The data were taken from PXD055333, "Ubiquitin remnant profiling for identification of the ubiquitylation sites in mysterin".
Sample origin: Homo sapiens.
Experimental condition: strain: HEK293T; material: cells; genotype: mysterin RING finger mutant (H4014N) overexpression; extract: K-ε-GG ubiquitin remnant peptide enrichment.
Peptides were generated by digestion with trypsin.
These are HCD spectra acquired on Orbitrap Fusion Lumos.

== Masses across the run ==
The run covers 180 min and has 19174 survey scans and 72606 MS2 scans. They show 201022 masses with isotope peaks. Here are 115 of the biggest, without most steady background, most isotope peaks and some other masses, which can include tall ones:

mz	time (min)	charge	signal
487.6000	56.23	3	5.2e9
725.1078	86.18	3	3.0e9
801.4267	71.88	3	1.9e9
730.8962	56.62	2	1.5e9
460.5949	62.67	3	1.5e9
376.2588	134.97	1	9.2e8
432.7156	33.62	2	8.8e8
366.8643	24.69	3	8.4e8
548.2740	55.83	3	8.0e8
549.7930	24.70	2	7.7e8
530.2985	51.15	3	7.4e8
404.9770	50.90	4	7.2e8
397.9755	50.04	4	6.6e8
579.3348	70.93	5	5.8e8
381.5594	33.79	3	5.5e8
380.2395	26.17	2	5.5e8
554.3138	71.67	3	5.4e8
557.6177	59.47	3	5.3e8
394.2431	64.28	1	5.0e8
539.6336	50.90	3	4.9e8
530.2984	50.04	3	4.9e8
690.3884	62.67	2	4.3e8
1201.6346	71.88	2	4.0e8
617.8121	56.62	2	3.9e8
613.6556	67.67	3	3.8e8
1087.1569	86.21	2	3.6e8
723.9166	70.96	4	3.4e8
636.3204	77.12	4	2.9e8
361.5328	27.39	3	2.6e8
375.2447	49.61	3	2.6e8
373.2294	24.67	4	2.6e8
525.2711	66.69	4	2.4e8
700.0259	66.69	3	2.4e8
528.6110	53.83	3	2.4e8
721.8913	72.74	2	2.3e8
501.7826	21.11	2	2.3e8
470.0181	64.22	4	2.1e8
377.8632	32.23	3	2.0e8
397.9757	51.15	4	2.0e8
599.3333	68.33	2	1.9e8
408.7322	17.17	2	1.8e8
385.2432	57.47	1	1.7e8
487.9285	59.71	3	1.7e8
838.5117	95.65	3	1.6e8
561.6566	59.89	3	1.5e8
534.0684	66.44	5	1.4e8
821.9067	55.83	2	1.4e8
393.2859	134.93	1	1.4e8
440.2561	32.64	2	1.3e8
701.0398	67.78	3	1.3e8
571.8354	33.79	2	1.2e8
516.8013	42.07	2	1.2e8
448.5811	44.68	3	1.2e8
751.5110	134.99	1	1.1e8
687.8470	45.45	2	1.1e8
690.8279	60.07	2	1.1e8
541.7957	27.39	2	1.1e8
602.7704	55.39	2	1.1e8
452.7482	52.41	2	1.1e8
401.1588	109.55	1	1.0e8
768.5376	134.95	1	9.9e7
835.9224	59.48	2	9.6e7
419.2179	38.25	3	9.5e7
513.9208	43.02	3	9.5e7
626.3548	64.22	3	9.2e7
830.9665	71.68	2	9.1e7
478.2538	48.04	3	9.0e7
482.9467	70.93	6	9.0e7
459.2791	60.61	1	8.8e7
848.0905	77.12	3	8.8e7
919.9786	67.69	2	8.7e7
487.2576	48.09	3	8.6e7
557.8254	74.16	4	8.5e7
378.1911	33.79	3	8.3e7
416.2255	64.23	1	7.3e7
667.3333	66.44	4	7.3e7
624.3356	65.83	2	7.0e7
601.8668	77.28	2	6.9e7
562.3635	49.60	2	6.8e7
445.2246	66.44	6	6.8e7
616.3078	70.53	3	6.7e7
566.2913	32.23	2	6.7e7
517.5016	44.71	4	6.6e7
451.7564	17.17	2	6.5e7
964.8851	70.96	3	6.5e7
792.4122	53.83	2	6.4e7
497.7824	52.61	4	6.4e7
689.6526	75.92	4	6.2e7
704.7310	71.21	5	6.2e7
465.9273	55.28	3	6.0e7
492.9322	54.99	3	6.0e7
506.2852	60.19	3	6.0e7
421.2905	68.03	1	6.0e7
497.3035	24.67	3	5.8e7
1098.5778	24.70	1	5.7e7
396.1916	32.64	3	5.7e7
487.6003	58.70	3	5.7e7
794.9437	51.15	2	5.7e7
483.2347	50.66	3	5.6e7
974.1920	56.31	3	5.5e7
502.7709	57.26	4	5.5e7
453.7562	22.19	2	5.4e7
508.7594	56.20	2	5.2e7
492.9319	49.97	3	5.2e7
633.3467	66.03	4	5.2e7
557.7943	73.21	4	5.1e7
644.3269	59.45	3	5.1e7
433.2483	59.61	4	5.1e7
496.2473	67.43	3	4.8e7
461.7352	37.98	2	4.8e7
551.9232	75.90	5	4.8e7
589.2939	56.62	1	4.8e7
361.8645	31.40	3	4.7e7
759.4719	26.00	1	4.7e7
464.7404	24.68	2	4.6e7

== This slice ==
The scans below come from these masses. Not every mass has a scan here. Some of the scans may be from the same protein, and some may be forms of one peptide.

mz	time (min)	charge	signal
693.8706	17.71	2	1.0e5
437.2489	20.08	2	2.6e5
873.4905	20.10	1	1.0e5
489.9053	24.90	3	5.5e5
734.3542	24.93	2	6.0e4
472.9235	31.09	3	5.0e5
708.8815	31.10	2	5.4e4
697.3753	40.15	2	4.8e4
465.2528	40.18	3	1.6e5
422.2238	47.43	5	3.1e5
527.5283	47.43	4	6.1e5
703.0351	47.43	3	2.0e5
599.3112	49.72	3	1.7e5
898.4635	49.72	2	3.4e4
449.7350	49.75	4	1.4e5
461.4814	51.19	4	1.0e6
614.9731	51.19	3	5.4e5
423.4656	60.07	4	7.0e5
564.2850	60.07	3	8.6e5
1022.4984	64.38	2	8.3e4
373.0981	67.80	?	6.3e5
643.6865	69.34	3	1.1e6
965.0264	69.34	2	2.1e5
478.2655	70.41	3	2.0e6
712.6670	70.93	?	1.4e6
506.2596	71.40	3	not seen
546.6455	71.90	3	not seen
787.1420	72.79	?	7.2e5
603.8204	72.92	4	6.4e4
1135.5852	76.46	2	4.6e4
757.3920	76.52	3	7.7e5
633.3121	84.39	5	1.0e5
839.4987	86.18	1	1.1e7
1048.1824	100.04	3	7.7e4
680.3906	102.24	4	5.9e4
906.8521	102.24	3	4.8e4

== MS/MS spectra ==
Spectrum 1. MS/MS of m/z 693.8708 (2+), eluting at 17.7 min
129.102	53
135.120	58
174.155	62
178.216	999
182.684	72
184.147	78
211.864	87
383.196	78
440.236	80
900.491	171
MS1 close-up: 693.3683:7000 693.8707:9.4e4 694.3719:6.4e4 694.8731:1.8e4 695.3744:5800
Likeliest peptide: KDKDPVNK(gg)SGGK (low, 55%)
From: Small ribosomal subunit protein eS25 (RPS25, P62851), if the peptide is right
Peak labels:
y8 900.491
y1-H2O 129.102

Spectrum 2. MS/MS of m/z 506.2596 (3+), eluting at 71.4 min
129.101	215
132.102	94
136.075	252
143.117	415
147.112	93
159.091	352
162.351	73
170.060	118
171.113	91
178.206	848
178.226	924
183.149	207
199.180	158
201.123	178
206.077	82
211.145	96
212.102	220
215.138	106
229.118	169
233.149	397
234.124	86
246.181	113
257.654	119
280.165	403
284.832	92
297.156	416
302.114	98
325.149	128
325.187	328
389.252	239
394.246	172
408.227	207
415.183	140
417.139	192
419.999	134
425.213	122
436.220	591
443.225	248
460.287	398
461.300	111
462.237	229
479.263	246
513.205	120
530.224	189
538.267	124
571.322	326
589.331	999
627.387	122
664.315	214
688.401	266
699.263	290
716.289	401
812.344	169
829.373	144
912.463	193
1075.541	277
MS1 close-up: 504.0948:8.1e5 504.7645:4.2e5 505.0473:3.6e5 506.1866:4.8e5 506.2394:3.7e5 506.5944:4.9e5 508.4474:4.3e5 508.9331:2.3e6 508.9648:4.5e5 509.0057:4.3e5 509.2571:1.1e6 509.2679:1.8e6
Likeliest peptide: WDDIADLVEAK(gg)K (very high, 99%)
From: Katanin p60 ATPase-containing subunit A1 (KATNA1, O75449)
Peak labels:
y4 589.331
b6 716.289
y3 460.287
Imm-W 159.091
y4-H2O 571.322
y5 688.401
internal EAK(gg) 443.225
y2 389.252
y1-H2O 129.101
b3 417.139
b4 530.224
b7 829.373
internal DDIA 415.183
internal EAK(gg)-H2O 425.213
b2 302.114
y1 147.112

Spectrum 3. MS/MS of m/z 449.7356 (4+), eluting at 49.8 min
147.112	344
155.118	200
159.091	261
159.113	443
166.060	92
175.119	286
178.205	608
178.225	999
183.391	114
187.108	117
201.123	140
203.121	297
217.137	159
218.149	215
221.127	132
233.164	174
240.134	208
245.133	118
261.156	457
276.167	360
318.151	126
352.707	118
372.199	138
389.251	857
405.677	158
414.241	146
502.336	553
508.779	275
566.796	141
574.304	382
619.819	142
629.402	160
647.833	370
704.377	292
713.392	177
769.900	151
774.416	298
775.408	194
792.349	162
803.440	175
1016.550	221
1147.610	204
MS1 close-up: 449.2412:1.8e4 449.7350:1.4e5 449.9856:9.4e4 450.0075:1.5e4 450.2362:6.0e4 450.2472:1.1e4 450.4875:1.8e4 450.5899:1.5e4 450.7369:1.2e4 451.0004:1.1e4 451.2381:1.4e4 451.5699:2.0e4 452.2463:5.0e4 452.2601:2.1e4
Likeliest peptide: ASVMLFMK(gg)GNKQEAK (high, 95%)
From: Glutaredoxin-3 (GLRX3, O76003)
Peak labels:
y9++ 574.304
y10++ 647.833
y1 147.112
y7 774.416
y11++ 704.377
y8++ 508.779
y8 1016.550
y2 218.149
b3-H2O 240.134
y9 1147.610
y12++ 769.900
y2-NH3 201.123
internal SVM 318.151

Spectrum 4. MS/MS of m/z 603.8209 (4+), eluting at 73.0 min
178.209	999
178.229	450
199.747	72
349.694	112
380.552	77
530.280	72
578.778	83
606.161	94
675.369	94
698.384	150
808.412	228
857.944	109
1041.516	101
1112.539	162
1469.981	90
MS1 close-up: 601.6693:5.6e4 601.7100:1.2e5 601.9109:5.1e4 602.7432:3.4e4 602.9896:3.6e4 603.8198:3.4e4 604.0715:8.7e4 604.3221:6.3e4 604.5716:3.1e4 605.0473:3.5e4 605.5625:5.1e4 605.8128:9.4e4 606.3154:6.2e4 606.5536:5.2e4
Likeliest peptide: DKLNNLVLFDKATYDK(gg)LC(cam)K (low, 55%)
From: Small ribosomal subunit protein eS25 (RPS25, P62851), if the peptide is right
Peak labels:
y12++ 808.412
y8 1112.539
b6 698.384
b6++ 349.694
y13++ 857.944

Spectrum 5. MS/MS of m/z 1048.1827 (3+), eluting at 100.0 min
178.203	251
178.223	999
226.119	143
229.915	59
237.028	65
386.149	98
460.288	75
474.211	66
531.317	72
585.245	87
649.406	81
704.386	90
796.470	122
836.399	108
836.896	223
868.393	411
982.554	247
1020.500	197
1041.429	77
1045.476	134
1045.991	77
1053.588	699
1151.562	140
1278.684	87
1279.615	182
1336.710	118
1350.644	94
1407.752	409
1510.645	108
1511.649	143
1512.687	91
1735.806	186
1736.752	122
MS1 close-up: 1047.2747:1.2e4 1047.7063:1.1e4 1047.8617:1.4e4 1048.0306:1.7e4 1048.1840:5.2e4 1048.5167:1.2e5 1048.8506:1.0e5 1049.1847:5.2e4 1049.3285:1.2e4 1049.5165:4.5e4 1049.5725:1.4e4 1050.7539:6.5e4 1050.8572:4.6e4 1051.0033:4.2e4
Likeliest peptide: SLLVVHFWAPWAPQC(cam)AQMNEVM(ox)AELAK (high, 90%)
From: Glutaredoxin-3 (GLRX3, O76003)
Peak labels:
b9 1053.588
y15++ 868.393
b12 1407.752
b8 982.554
y9 1020.500
y15 1735.806
y11 1279.615
internal PQ 226.119
y13 13C 1511.649
y10 1151.562
y18++ 1045.476
b7 796.470
b11 1336.710
y15-CH4SO++ 836.399
y13 1510.645
internal PQC(cam) 386.149
y12 1350.644
b12++ 704.386
internal PQC(cam)AQ 585.245
b6 649.406
y5 531.317

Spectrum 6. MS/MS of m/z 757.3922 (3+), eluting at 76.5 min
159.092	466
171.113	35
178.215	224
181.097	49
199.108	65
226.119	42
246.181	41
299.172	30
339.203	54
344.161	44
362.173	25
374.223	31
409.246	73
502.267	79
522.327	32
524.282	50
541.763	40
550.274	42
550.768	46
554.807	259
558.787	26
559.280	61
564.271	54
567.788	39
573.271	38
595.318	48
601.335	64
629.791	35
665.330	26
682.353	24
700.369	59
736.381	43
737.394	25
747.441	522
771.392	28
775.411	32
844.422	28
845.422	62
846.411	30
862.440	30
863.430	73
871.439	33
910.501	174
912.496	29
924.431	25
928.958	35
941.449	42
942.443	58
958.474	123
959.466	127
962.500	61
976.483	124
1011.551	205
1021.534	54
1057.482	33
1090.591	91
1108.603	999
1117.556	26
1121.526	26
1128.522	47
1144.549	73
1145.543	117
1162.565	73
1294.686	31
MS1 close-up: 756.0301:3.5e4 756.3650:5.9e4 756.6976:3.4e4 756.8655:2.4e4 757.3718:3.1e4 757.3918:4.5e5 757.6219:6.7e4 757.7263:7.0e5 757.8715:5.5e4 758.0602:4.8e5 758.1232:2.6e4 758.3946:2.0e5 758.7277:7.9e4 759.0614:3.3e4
Likeliest peptide: QGLK(gg)AYSNWPTYPQLYVK (very high, 99%)
From: Glutaredoxin-3 (GLRX3, O76003)
Peak labels:
y9 1108.603
y6 747.441
Imm-W 159.092
y9++ 554.807
y8 1011.551
y7 910.501
b8-NH3 959.466
b8 976.483
b8-H2O 958.474
b9-NH3 1145.543
y9-H2O 1090.591
internal YPQL 502.267
b9 1162.565
y3 409.246
b9-H2O 1144.549
internal PT 199.108
internal PQLYV 601.335
b7-NH3 845.422
internal PTYPQL 700.369
internal PQL 339.203
b4-NH3 524.282
internal PT-H2O 181.097
b5-NH3 595.318
internal PTY-H2O 344.161
internal PQ 226.119
y2 246.181
b9-NH3++ 573.271
internal GL 171.113
b6 775.411
y4 522.327
y10 1294.686
y6++ 374.223
b3 299.172
b7 862.440
b7-H2O 844.422
internal PTY 362.173

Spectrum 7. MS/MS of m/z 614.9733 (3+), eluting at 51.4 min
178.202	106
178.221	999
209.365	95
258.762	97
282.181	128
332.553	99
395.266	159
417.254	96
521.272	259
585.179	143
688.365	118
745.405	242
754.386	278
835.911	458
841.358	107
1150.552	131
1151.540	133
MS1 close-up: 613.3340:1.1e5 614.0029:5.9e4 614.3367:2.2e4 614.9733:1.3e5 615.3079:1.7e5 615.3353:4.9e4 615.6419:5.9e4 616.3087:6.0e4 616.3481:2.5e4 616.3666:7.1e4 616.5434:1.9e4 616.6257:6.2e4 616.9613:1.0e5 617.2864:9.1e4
Likeliest peptide: ATYDKLC(cam)K(gg)EVPNYK (moderate, 70%) or ATYDK(gg)LC(cam)KEVPNYK (very low, 20%)
Localization is not certain.
From: Small ribosomal subunit protein eS25 (RPS25, P62851)
Peak labels for the leading candidate:
y12++ 835.911
y11++ 754.386
y4 521.272
y8 1151.540
y10-NH3++ 688.365

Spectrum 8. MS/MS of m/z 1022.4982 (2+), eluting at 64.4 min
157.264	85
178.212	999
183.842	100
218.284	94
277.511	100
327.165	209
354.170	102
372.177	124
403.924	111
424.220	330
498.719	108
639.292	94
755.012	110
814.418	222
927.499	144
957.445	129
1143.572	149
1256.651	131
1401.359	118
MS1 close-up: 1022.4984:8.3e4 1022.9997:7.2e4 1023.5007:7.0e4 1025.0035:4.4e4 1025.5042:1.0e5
Likeliest peptide: ELEASEELDTIC(cam)PK(gg)APK (moderate, 65%) or ELEASEELDTIC(cam)PKAPK(gg) (very low, 25%)
Localization is not certain.
From: Glutaredoxin-3 (GLRX3, O76003)
Peak labels for the leading candidate:
y6 814.418
y9 1143.572
y7 927.499
y10 1256.651
b3 372.177

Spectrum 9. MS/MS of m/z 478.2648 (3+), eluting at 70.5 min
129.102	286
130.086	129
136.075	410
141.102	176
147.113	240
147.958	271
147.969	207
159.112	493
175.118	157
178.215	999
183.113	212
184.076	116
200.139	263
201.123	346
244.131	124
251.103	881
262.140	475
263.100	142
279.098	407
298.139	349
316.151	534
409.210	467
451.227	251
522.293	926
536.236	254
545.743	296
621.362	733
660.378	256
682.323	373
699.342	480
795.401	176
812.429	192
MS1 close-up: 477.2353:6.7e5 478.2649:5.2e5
Likeliest peptide: DK(gg)LNNLVLFDK (very high, 99%)
From: Small ribosomal subunit protein eS25 (RPS25, P62851)
Peak labels:
y4 522.293
y5 621.362
b5 699.342
y2 262.140
y3 409.210
b5-NH3 682.323
y1-H2O 129.102
y1 147.113
b6 812.429
b6-NH3 795.401
y1-NH3 130.086
y2-H2O 244.131

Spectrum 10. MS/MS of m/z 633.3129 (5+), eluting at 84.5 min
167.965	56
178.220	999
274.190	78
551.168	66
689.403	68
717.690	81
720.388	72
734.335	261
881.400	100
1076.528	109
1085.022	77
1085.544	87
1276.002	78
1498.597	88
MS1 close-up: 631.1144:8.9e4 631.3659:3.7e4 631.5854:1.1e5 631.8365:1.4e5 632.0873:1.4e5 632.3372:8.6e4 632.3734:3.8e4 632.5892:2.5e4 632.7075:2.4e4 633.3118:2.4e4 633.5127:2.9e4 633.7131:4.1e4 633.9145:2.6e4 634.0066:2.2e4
Likeliest peptide: QMVEILHK(gg)HNIQFSSFDIFSDEEVR (low, 60%)
From: Glutaredoxin-3 (GLRX3, O76003), if the peptide is right
Peak labels:
y6 734.335
b17-NH3++ 1076.528
y7 881.400
y2 274.190
b17++ 1085.022
b11-H2O++ 720.388

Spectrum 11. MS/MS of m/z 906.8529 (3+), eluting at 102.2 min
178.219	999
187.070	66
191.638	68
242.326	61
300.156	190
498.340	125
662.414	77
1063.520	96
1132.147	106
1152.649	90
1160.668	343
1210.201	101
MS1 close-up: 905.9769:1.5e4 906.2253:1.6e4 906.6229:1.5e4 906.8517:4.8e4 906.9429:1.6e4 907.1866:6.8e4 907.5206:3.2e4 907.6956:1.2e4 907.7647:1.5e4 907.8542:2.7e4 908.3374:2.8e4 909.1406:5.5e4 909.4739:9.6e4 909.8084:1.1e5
Likeliest peptide: GELVGGLDIVK(gg)ELKENGELLPILR (very low, 35%) or GELVGGLDIVKELK(gg)ENGELLPILR (very low, 25%)
Localization is not certain.
From: Glutaredoxin-3 (GLRX3, O76003), if the peptide is right
Peak labels for the leading candidate:
y20++ 1160.668
b3 300.156
y4 498.340
y19++ 1132.147
y21++ 1210.201
b2 187.070

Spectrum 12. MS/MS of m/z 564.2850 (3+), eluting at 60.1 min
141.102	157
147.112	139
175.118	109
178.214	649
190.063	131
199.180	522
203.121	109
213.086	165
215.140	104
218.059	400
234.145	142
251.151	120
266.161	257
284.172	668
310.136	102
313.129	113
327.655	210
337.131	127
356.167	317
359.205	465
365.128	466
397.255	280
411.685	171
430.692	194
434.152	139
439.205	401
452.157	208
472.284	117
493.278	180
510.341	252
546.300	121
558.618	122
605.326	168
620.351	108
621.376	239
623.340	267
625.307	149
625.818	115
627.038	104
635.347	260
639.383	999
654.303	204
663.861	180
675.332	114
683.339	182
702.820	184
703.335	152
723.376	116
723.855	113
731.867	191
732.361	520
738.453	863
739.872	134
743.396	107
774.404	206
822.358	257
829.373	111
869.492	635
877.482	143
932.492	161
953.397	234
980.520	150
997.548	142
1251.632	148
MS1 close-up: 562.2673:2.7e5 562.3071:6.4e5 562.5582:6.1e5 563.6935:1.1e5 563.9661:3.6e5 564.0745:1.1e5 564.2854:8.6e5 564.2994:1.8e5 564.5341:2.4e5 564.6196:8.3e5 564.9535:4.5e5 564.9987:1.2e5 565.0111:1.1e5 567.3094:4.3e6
Likeliest peptide: C(cam)GFSK(gg)QMVEILHK (very high, 99%)
From: Glutaredoxin-3 (GLRX3, O76003)
Peak labels:
y5 639.383
y6 738.453
y2 284.172
y7 869.492
b3 365.128
b2 218.059
y3 397.255
y2-H2O 266.161
b6 822.358
y4 510.341
y5-H2O 621.376
b7 953.397
b4 452.157
y10++ 663.861
internal EILH 493.278
b6++ 411.685
y8-NH3 980.520
y8 997.548
b4-H2O 434.152
y1 147.112
a2 190.063
a3 337.131
precursor-NH3+++ 558.618
internal LH 251.151
y9++ 620.351

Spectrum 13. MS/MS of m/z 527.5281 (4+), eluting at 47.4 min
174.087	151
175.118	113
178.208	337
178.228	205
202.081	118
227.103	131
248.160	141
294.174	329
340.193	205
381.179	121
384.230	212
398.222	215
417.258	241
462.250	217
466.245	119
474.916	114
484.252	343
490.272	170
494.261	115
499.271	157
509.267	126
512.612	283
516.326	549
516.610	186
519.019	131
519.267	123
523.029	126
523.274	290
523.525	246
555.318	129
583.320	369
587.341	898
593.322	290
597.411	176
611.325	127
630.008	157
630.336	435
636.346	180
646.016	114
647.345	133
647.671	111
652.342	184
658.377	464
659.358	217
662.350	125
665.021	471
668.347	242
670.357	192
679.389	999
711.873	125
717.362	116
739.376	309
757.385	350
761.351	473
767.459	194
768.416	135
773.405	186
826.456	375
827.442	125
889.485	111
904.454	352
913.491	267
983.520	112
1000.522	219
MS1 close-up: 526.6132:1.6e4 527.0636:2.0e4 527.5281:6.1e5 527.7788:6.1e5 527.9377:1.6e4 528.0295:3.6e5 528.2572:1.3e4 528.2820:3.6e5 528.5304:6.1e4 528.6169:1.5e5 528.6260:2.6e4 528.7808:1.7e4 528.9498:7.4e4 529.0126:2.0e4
Likeliest peptide: NSQK(gg)IDRLDGAHAPELTK (very high, 99%)
From: Glutaredoxin-3 (GLRX3, O76003)
Peak labels:
y5 587.341
y17+++ 665.021
y6 658.377
y5++ 294.174
y15+++ 593.322
precursor-NH3++++ 523.274
y14+++ 512.612
precursor-NH3++++ 13C 523.525
y9++ 462.250
y7++ 398.222
a2 174.087
y2 248.160
y14++ 768.416
precursor-H2O++++ 523.029
y13++ 711.873
b2 202.081
y13+++ 474.916
y15++ 889.485

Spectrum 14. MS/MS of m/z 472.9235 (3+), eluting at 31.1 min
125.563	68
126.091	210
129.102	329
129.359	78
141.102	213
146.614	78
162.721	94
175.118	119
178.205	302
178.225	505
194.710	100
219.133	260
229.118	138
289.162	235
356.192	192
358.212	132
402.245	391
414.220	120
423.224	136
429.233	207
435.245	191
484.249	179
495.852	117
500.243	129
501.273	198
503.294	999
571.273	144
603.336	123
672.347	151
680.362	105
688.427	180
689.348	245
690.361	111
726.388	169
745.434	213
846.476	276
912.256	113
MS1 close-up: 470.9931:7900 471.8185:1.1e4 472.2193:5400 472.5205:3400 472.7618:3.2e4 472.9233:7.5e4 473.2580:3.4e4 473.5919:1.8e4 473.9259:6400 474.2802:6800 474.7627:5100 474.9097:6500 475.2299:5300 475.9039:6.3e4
Likeliest peptide: KGANEATK(gg)TLNR (very high, 99%)
From: NHP2-like protein 1 (SNU13, P55769)
Peak labels:
y4 503.294
y3 402.245
y6 846.476
y2 289.162
y5 745.434
b6 571.273
b5 500.243
y1 175.118

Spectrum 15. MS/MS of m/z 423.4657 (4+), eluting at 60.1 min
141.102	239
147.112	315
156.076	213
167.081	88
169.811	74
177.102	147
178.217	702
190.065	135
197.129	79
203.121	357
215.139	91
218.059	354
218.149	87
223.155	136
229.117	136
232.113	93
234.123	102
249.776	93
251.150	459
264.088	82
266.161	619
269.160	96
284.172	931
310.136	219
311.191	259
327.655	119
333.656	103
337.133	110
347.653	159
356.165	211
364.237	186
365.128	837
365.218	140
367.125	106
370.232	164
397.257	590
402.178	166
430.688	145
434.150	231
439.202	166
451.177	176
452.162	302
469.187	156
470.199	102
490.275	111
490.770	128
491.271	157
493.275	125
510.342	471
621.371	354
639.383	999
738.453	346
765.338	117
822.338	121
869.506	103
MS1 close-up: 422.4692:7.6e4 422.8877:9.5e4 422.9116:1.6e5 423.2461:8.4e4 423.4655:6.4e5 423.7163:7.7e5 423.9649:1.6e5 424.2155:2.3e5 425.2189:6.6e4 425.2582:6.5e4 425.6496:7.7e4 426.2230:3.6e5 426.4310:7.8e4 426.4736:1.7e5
Same neutral mass as scan 12, in a different charge state and at about the same time. The peaks in common include that scan's b3, b4, y1, y2, y3, y4, y5 and y6.
Likeliest peptide: C(cam)GFSK(gg)QMVEILHK (very high, 99%)
From: Glutaredoxin-3 (GLRX3, O76003)
Peak labels:
y5 639.383
y2 284.172
b3 365.128
y2-H2O 266.161
y3 397.257
y4 510.342
internal LH 251.150
b2 218.059
y5-H2O 621.371
y6 738.453
y1 147.112
b4 452.162
y5-H2O++ 311.191
b4-H2O 434.150
internal ILH 364.237
b5++ 347.653
y8-NH3++ 13C 491.271
internal LH-CO 223.155
internal VE 229.117
a2 190.065
y8-NH3++ 490.770
internal EILH 493.275
y8-H2O++ 490.275
a3 337.133

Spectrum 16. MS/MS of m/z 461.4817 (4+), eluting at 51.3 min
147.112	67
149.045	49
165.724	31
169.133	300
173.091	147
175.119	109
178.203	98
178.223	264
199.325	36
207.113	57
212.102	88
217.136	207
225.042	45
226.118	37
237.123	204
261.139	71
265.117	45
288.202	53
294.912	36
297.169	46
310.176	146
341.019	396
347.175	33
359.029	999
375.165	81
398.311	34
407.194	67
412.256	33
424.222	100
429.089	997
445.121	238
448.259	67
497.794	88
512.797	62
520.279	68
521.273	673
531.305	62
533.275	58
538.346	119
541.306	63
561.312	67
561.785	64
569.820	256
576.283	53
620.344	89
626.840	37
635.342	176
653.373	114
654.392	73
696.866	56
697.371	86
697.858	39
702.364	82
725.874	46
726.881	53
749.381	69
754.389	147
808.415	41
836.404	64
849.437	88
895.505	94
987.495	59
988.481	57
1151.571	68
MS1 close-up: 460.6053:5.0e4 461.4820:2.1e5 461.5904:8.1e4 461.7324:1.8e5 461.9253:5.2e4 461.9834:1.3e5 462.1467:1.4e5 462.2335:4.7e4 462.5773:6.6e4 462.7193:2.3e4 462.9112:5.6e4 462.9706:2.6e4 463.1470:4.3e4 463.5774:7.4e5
Likeliest peptide: ATYDKLC(cam)K(gg)EVPNYK (moderate, 80%) or ATYDK(gg)LC(cam)KEVPNYK (very low, 15%)
Localization is not certain.
From: Small ribosomal subunit protein eS25 (RPS25, P62851)
Peak labels for the leading candidate:
y4 521.273
y11++ 754.389
b2 173.091
y2 310.176
y3 424.222
y5 620.344
y10++ 13C 697.371
internal PNY 375.165
y4++ 261.139
y6 749.381
internal YDKL 520.279
y8 1151.571
y3-NH3 407.194
y1 147.112
y10++ 696.866
y8++ 576.283

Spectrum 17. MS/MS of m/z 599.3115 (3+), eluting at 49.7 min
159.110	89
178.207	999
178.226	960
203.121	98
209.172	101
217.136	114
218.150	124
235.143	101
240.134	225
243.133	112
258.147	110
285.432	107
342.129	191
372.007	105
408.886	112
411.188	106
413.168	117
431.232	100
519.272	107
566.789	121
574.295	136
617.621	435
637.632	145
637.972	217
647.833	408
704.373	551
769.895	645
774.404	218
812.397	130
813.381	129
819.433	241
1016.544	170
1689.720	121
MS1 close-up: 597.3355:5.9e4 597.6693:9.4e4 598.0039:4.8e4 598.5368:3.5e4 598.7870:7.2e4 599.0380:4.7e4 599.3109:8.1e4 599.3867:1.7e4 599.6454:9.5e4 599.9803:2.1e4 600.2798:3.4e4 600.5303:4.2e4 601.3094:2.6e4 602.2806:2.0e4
The same neutral mass as scan 3, at another charge and at about the same time. Recurring here: that scan's y2, y7, y8, y9++, y10++, y11++ and y12++.
Likeliest peptide: ASVMLFMK(gg)GNKQEAK (high, 95%)
From: Glutaredoxin-3 (GLRX3, O76003)
Peak labels:
y12++ 769.895
y11++ 704.373
y10++ 647.833
y13++ 819.433
b3-H2O 240.134
y7 774.404
y8 1016.544
y9++ 574.295
y2 218.150
b3 258.147
internal SVML 431.232

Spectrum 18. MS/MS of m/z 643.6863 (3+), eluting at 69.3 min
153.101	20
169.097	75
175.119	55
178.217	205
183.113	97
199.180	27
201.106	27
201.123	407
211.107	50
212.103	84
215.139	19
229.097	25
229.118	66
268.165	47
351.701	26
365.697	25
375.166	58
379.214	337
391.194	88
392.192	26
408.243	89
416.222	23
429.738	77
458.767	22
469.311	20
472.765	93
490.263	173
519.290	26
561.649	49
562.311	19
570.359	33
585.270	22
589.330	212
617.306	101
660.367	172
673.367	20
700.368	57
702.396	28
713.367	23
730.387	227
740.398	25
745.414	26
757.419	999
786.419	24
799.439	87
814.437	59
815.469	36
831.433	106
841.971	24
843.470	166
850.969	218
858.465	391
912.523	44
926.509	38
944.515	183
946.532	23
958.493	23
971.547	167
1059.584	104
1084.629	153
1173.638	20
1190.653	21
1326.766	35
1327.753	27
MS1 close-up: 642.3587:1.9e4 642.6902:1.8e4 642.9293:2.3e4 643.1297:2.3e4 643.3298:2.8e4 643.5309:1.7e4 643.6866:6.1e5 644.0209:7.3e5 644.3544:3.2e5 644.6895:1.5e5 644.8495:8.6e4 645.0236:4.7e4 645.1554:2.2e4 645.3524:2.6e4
Likeliest peptide: EVPNYK(gg)LITPAVVSER (very high, 99%)
From: Small ribosomal subunit protein eS25 (RPS25, P62851)
Peak labels:
y7 757.419
a2 201.123
y8 858.465
y7++ 379.214
internal PNYK(gg)L 730.387
y14++ 850.969
y5 589.330
y4 490.263
y6 660.367
y9 971.547
internal PNYK(gg)LI 843.470
y10 1084.629
internal PNYK(gg) 617.306
y3 391.194
internal PN 212.103
y8++ 429.738
internal PA 169.097
b2 229.118
internal PNY 375.166
y1 175.119
b2-H2O 211.107
internal PAV 268.165
y11 1326.766
internal K(gg)LIT 570.359
y12++ 745.414
internal YK(gg)L 519.290
y7-NH3 740.398
y14-H2O++ 841.971
b7 958.493
b5-H2O 585.270
internal K(gg)LI 469.311
internal IT 215.139

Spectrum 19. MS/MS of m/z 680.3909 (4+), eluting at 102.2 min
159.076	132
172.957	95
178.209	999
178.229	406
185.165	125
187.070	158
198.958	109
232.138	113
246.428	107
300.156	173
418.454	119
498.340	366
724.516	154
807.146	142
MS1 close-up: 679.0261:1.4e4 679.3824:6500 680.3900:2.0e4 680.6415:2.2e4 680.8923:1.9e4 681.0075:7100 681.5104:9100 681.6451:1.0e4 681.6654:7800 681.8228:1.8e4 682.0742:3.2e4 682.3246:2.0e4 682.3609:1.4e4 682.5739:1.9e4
Likeliest peptide: GELVGGLDIVKELK(gg)ENGELLPILR (very low, 30%) or GELVGGLDIVK(gg)ELKENGELLPILR (very low, 30%)
Localization is not certain.
From: Glutaredoxin-3 (GLRX3, O76003), if the peptide is right
Peak labels for the leading candidate:
y4 498.340
b3 300.156
b2 187.070
y6 724.516
y21+++ 807.146
a2 159.076

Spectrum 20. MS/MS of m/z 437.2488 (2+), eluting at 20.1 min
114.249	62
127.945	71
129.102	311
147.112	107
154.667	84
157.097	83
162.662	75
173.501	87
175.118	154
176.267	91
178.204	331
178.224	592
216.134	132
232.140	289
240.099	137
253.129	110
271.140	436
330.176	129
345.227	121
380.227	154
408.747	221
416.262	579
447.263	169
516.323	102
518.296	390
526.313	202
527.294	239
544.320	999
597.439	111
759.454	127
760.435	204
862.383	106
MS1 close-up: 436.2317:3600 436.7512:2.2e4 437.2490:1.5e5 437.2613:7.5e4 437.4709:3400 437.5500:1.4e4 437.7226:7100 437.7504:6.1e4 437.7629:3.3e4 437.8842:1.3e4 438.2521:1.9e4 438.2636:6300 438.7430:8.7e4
Likeliest peptide: SK(gg)QALGR (very high, 99%)
From: NHP2-like protein 1 (SNU13, P55769)
Peak labels:
y5 544.320
y4 416.262
y2 232.140
y5-NH3 527.294
y1 175.118
b2 330.176
y3 345.227

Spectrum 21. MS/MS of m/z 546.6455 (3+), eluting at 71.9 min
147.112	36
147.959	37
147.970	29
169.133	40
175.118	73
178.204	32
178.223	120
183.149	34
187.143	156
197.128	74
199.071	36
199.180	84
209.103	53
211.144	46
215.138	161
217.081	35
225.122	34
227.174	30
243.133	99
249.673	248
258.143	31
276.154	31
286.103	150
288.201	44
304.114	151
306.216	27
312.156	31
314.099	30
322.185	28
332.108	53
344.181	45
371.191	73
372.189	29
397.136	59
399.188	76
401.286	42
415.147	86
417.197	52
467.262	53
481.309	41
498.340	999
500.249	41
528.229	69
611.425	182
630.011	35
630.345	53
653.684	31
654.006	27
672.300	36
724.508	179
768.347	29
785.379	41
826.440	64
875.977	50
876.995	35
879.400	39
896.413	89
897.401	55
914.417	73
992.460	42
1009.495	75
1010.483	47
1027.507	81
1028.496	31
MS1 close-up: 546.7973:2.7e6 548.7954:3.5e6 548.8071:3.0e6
Likeliest peptide: ELK(gg)ENGELLPILR (very high, 99%)
From: Glutaredoxin-3 (GLRX3, O76003)
Peak labels:
y4 498.340
y4++ 249.673
y5 611.425
y6 724.508
a2 215.138
b2 243.133
b7-H2O 896.413
internal LL-CO 199.180
b8 1027.507
b8-H2O 1009.495
b7 914.417
y1 175.118
b7-NH3 897.401
b3-H2O 467.262
b8-NH3 1010.483
internal LP 211.144
y2 288.201
y3 401.286
b6 785.379
y4-NH3 481.309
b2-H2O 225.122
internal LP-CO 183.149
internal LL 227.174
b6-NH3 768.347
internal K(gg)E 372.189
y5++ 306.216

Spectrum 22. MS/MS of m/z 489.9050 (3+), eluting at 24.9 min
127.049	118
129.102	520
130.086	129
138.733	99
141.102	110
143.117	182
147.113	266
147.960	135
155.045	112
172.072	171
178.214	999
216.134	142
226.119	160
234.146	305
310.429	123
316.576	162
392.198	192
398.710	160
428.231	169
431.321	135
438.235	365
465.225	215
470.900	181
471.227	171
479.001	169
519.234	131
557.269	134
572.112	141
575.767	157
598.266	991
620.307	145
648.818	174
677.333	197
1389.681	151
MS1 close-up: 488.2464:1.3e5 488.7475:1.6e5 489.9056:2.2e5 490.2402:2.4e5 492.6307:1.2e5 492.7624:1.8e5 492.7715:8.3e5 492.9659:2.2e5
Likeliest peptide: GNKQEAK(gg)C(cam)GFSK (very high, 98%)
From: Glutaredoxin-3 (GLRX3, O76003)
Peak labels:
y5 598.266
y1-H2O 129.102
y4 438.235
y2 234.146
y1 147.113
y11+++ 470.900
y10++ 648.818
b2 172.072
y9-H2O++ 575.767
y2-H2O 216.134
b5 557.269
y1-NH3 130.086
b2-NH3 155.045

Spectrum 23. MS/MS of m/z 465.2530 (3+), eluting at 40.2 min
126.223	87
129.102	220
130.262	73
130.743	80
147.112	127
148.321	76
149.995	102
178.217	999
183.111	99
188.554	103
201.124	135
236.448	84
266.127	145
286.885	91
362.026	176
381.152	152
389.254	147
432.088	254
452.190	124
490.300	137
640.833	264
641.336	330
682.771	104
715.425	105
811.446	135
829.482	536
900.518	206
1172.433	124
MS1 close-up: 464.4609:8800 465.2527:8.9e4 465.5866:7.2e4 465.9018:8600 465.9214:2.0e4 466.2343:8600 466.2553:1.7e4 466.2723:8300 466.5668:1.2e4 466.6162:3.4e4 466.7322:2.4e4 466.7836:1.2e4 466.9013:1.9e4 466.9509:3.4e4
Likeliest peptide: LDGAHAPELTK(gg)K (very high, 99%)
From: Glutaredoxin-3 (GLRX3, O76003)
Peak labels:
y6 829.482
y11++ 13C 641.336
y11++ 640.833
y1-H2O 129.102
y7 900.518
internal DGAH 381.152
y2 389.254
internal GAH 266.127
y3 490.300
a2 201.124
y1 147.112

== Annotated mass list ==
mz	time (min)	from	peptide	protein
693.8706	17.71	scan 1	KDKDPVNK(gg)SGGK (uncertain)	RPS25, if the peptide is right
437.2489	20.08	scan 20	SK(gg)QALGR	SNU13
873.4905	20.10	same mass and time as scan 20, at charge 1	SK(gg)QALGR	SNU13
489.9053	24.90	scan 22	GNKQEAK(gg)C(cam)GFSK	GLRX3
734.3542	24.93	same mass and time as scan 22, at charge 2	GNKQEAK(gg)C(cam)GFSK	GLRX3
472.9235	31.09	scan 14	KGANEATK(gg)TLNR	SNU13
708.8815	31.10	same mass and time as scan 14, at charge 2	KGANEATK(gg)TLNR	SNU13
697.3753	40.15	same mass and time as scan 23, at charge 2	LDGAHAPELTK(gg)K	GLRX3
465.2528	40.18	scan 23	LDGAHAPELTK(gg)K	GLRX3
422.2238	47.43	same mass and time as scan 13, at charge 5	NSQK(gg)IDRLDGAHAPELTK	GLRX3
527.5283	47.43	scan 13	NSQK(gg)IDRLDGAHAPELTK	GLRX3
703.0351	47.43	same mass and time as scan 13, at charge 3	NSQK(gg)IDRLDGAHAPELTK	GLRX3
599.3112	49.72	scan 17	ASVMLFMK(gg)GNKQEAK	GLRX3
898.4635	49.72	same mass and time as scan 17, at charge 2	ASVMLFMK(gg)GNKQEAK	GLRX3
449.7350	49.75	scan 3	ASVMLFMK(gg)GNKQEAK	GLRX3
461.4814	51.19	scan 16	ATYDKLC(cam)K(gg)EVPNYK (site uncertain)	RPS25
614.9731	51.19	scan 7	ATYDKLC(cam)K(gg)EVPNYK (site uncertain)	RPS25
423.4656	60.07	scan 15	C(cam)GFSK(gg)QMVEILHK	GLRX3
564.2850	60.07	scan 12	C(cam)GFSK(gg)QMVEILHK	GLRX3
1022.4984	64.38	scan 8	ELEASEELDTIC(cam)PK(gg)APK (site uncertain)	GLRX3
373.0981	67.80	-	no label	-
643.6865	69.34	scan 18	EVPNYK(gg)LITPAVVSER	RPS25
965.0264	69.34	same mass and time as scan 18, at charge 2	EVPNYK(gg)LITPAVVSER	RPS25
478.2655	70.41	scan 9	DK(gg)LNNLVLFDK	RPS25
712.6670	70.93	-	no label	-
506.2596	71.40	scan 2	WDDIADLVEAK(gg)K	KATNA1
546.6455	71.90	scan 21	ELK(gg)ENGELLPILR	GLRX3
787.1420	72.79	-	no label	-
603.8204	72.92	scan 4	DKLNNLVLFDKATYDK(gg)LC(cam)K (uncertain)	RPS25, if the peptide is right
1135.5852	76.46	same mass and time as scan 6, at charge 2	QGLK(gg)AYSNWPTYPQLYVK	GLRX3
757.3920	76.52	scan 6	QGLK(gg)AYSNWPTYPQLYVK	GLRX3
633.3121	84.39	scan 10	QMVEILHK(gg)HNIQFSSFDIFSDEEVR (uncertain)	GLRX3, if the peptide is right
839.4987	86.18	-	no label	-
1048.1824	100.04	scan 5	SLLVVHFWAPWAPQC(cam)AQMNEVM(ox)AELAK	GLRX3
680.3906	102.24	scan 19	GELVGGLDIVKELK(gg)ENGELLPILR (only a guess)	GLRX3, if the peptide is right
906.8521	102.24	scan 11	GELVGGLDIVK(gg)ELKENGELLPILR (only a guess)	GLRX3, if the peptide is right

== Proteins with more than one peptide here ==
- Scans 3, 5, 6, 8, 12, 13, 15, 17, 21, 22 and 23: 9 peptides of Glutaredoxin-3 (GLRX3, O76003). These scans cover residues 32-58, 93-111, 159-171, 218-234, 246-265, 291-308 and 320-332 of its 335 residues. Scans 10, 11 and 19 may belong here too.
- Scans 7, 9, 16 and 18: 3 peptides of Small ribosomal subunit protein eS25 (RPS25, P62851). These scans cover residues 42-76 of its 125 residues. Scans 1 and 4 may belong here too.
- Scans 14 and 20: 2 peptides of NHP2-like protein 1 (SNU13, P55769). These scans cover residues 37-48 and 85-91 of its 128 residues.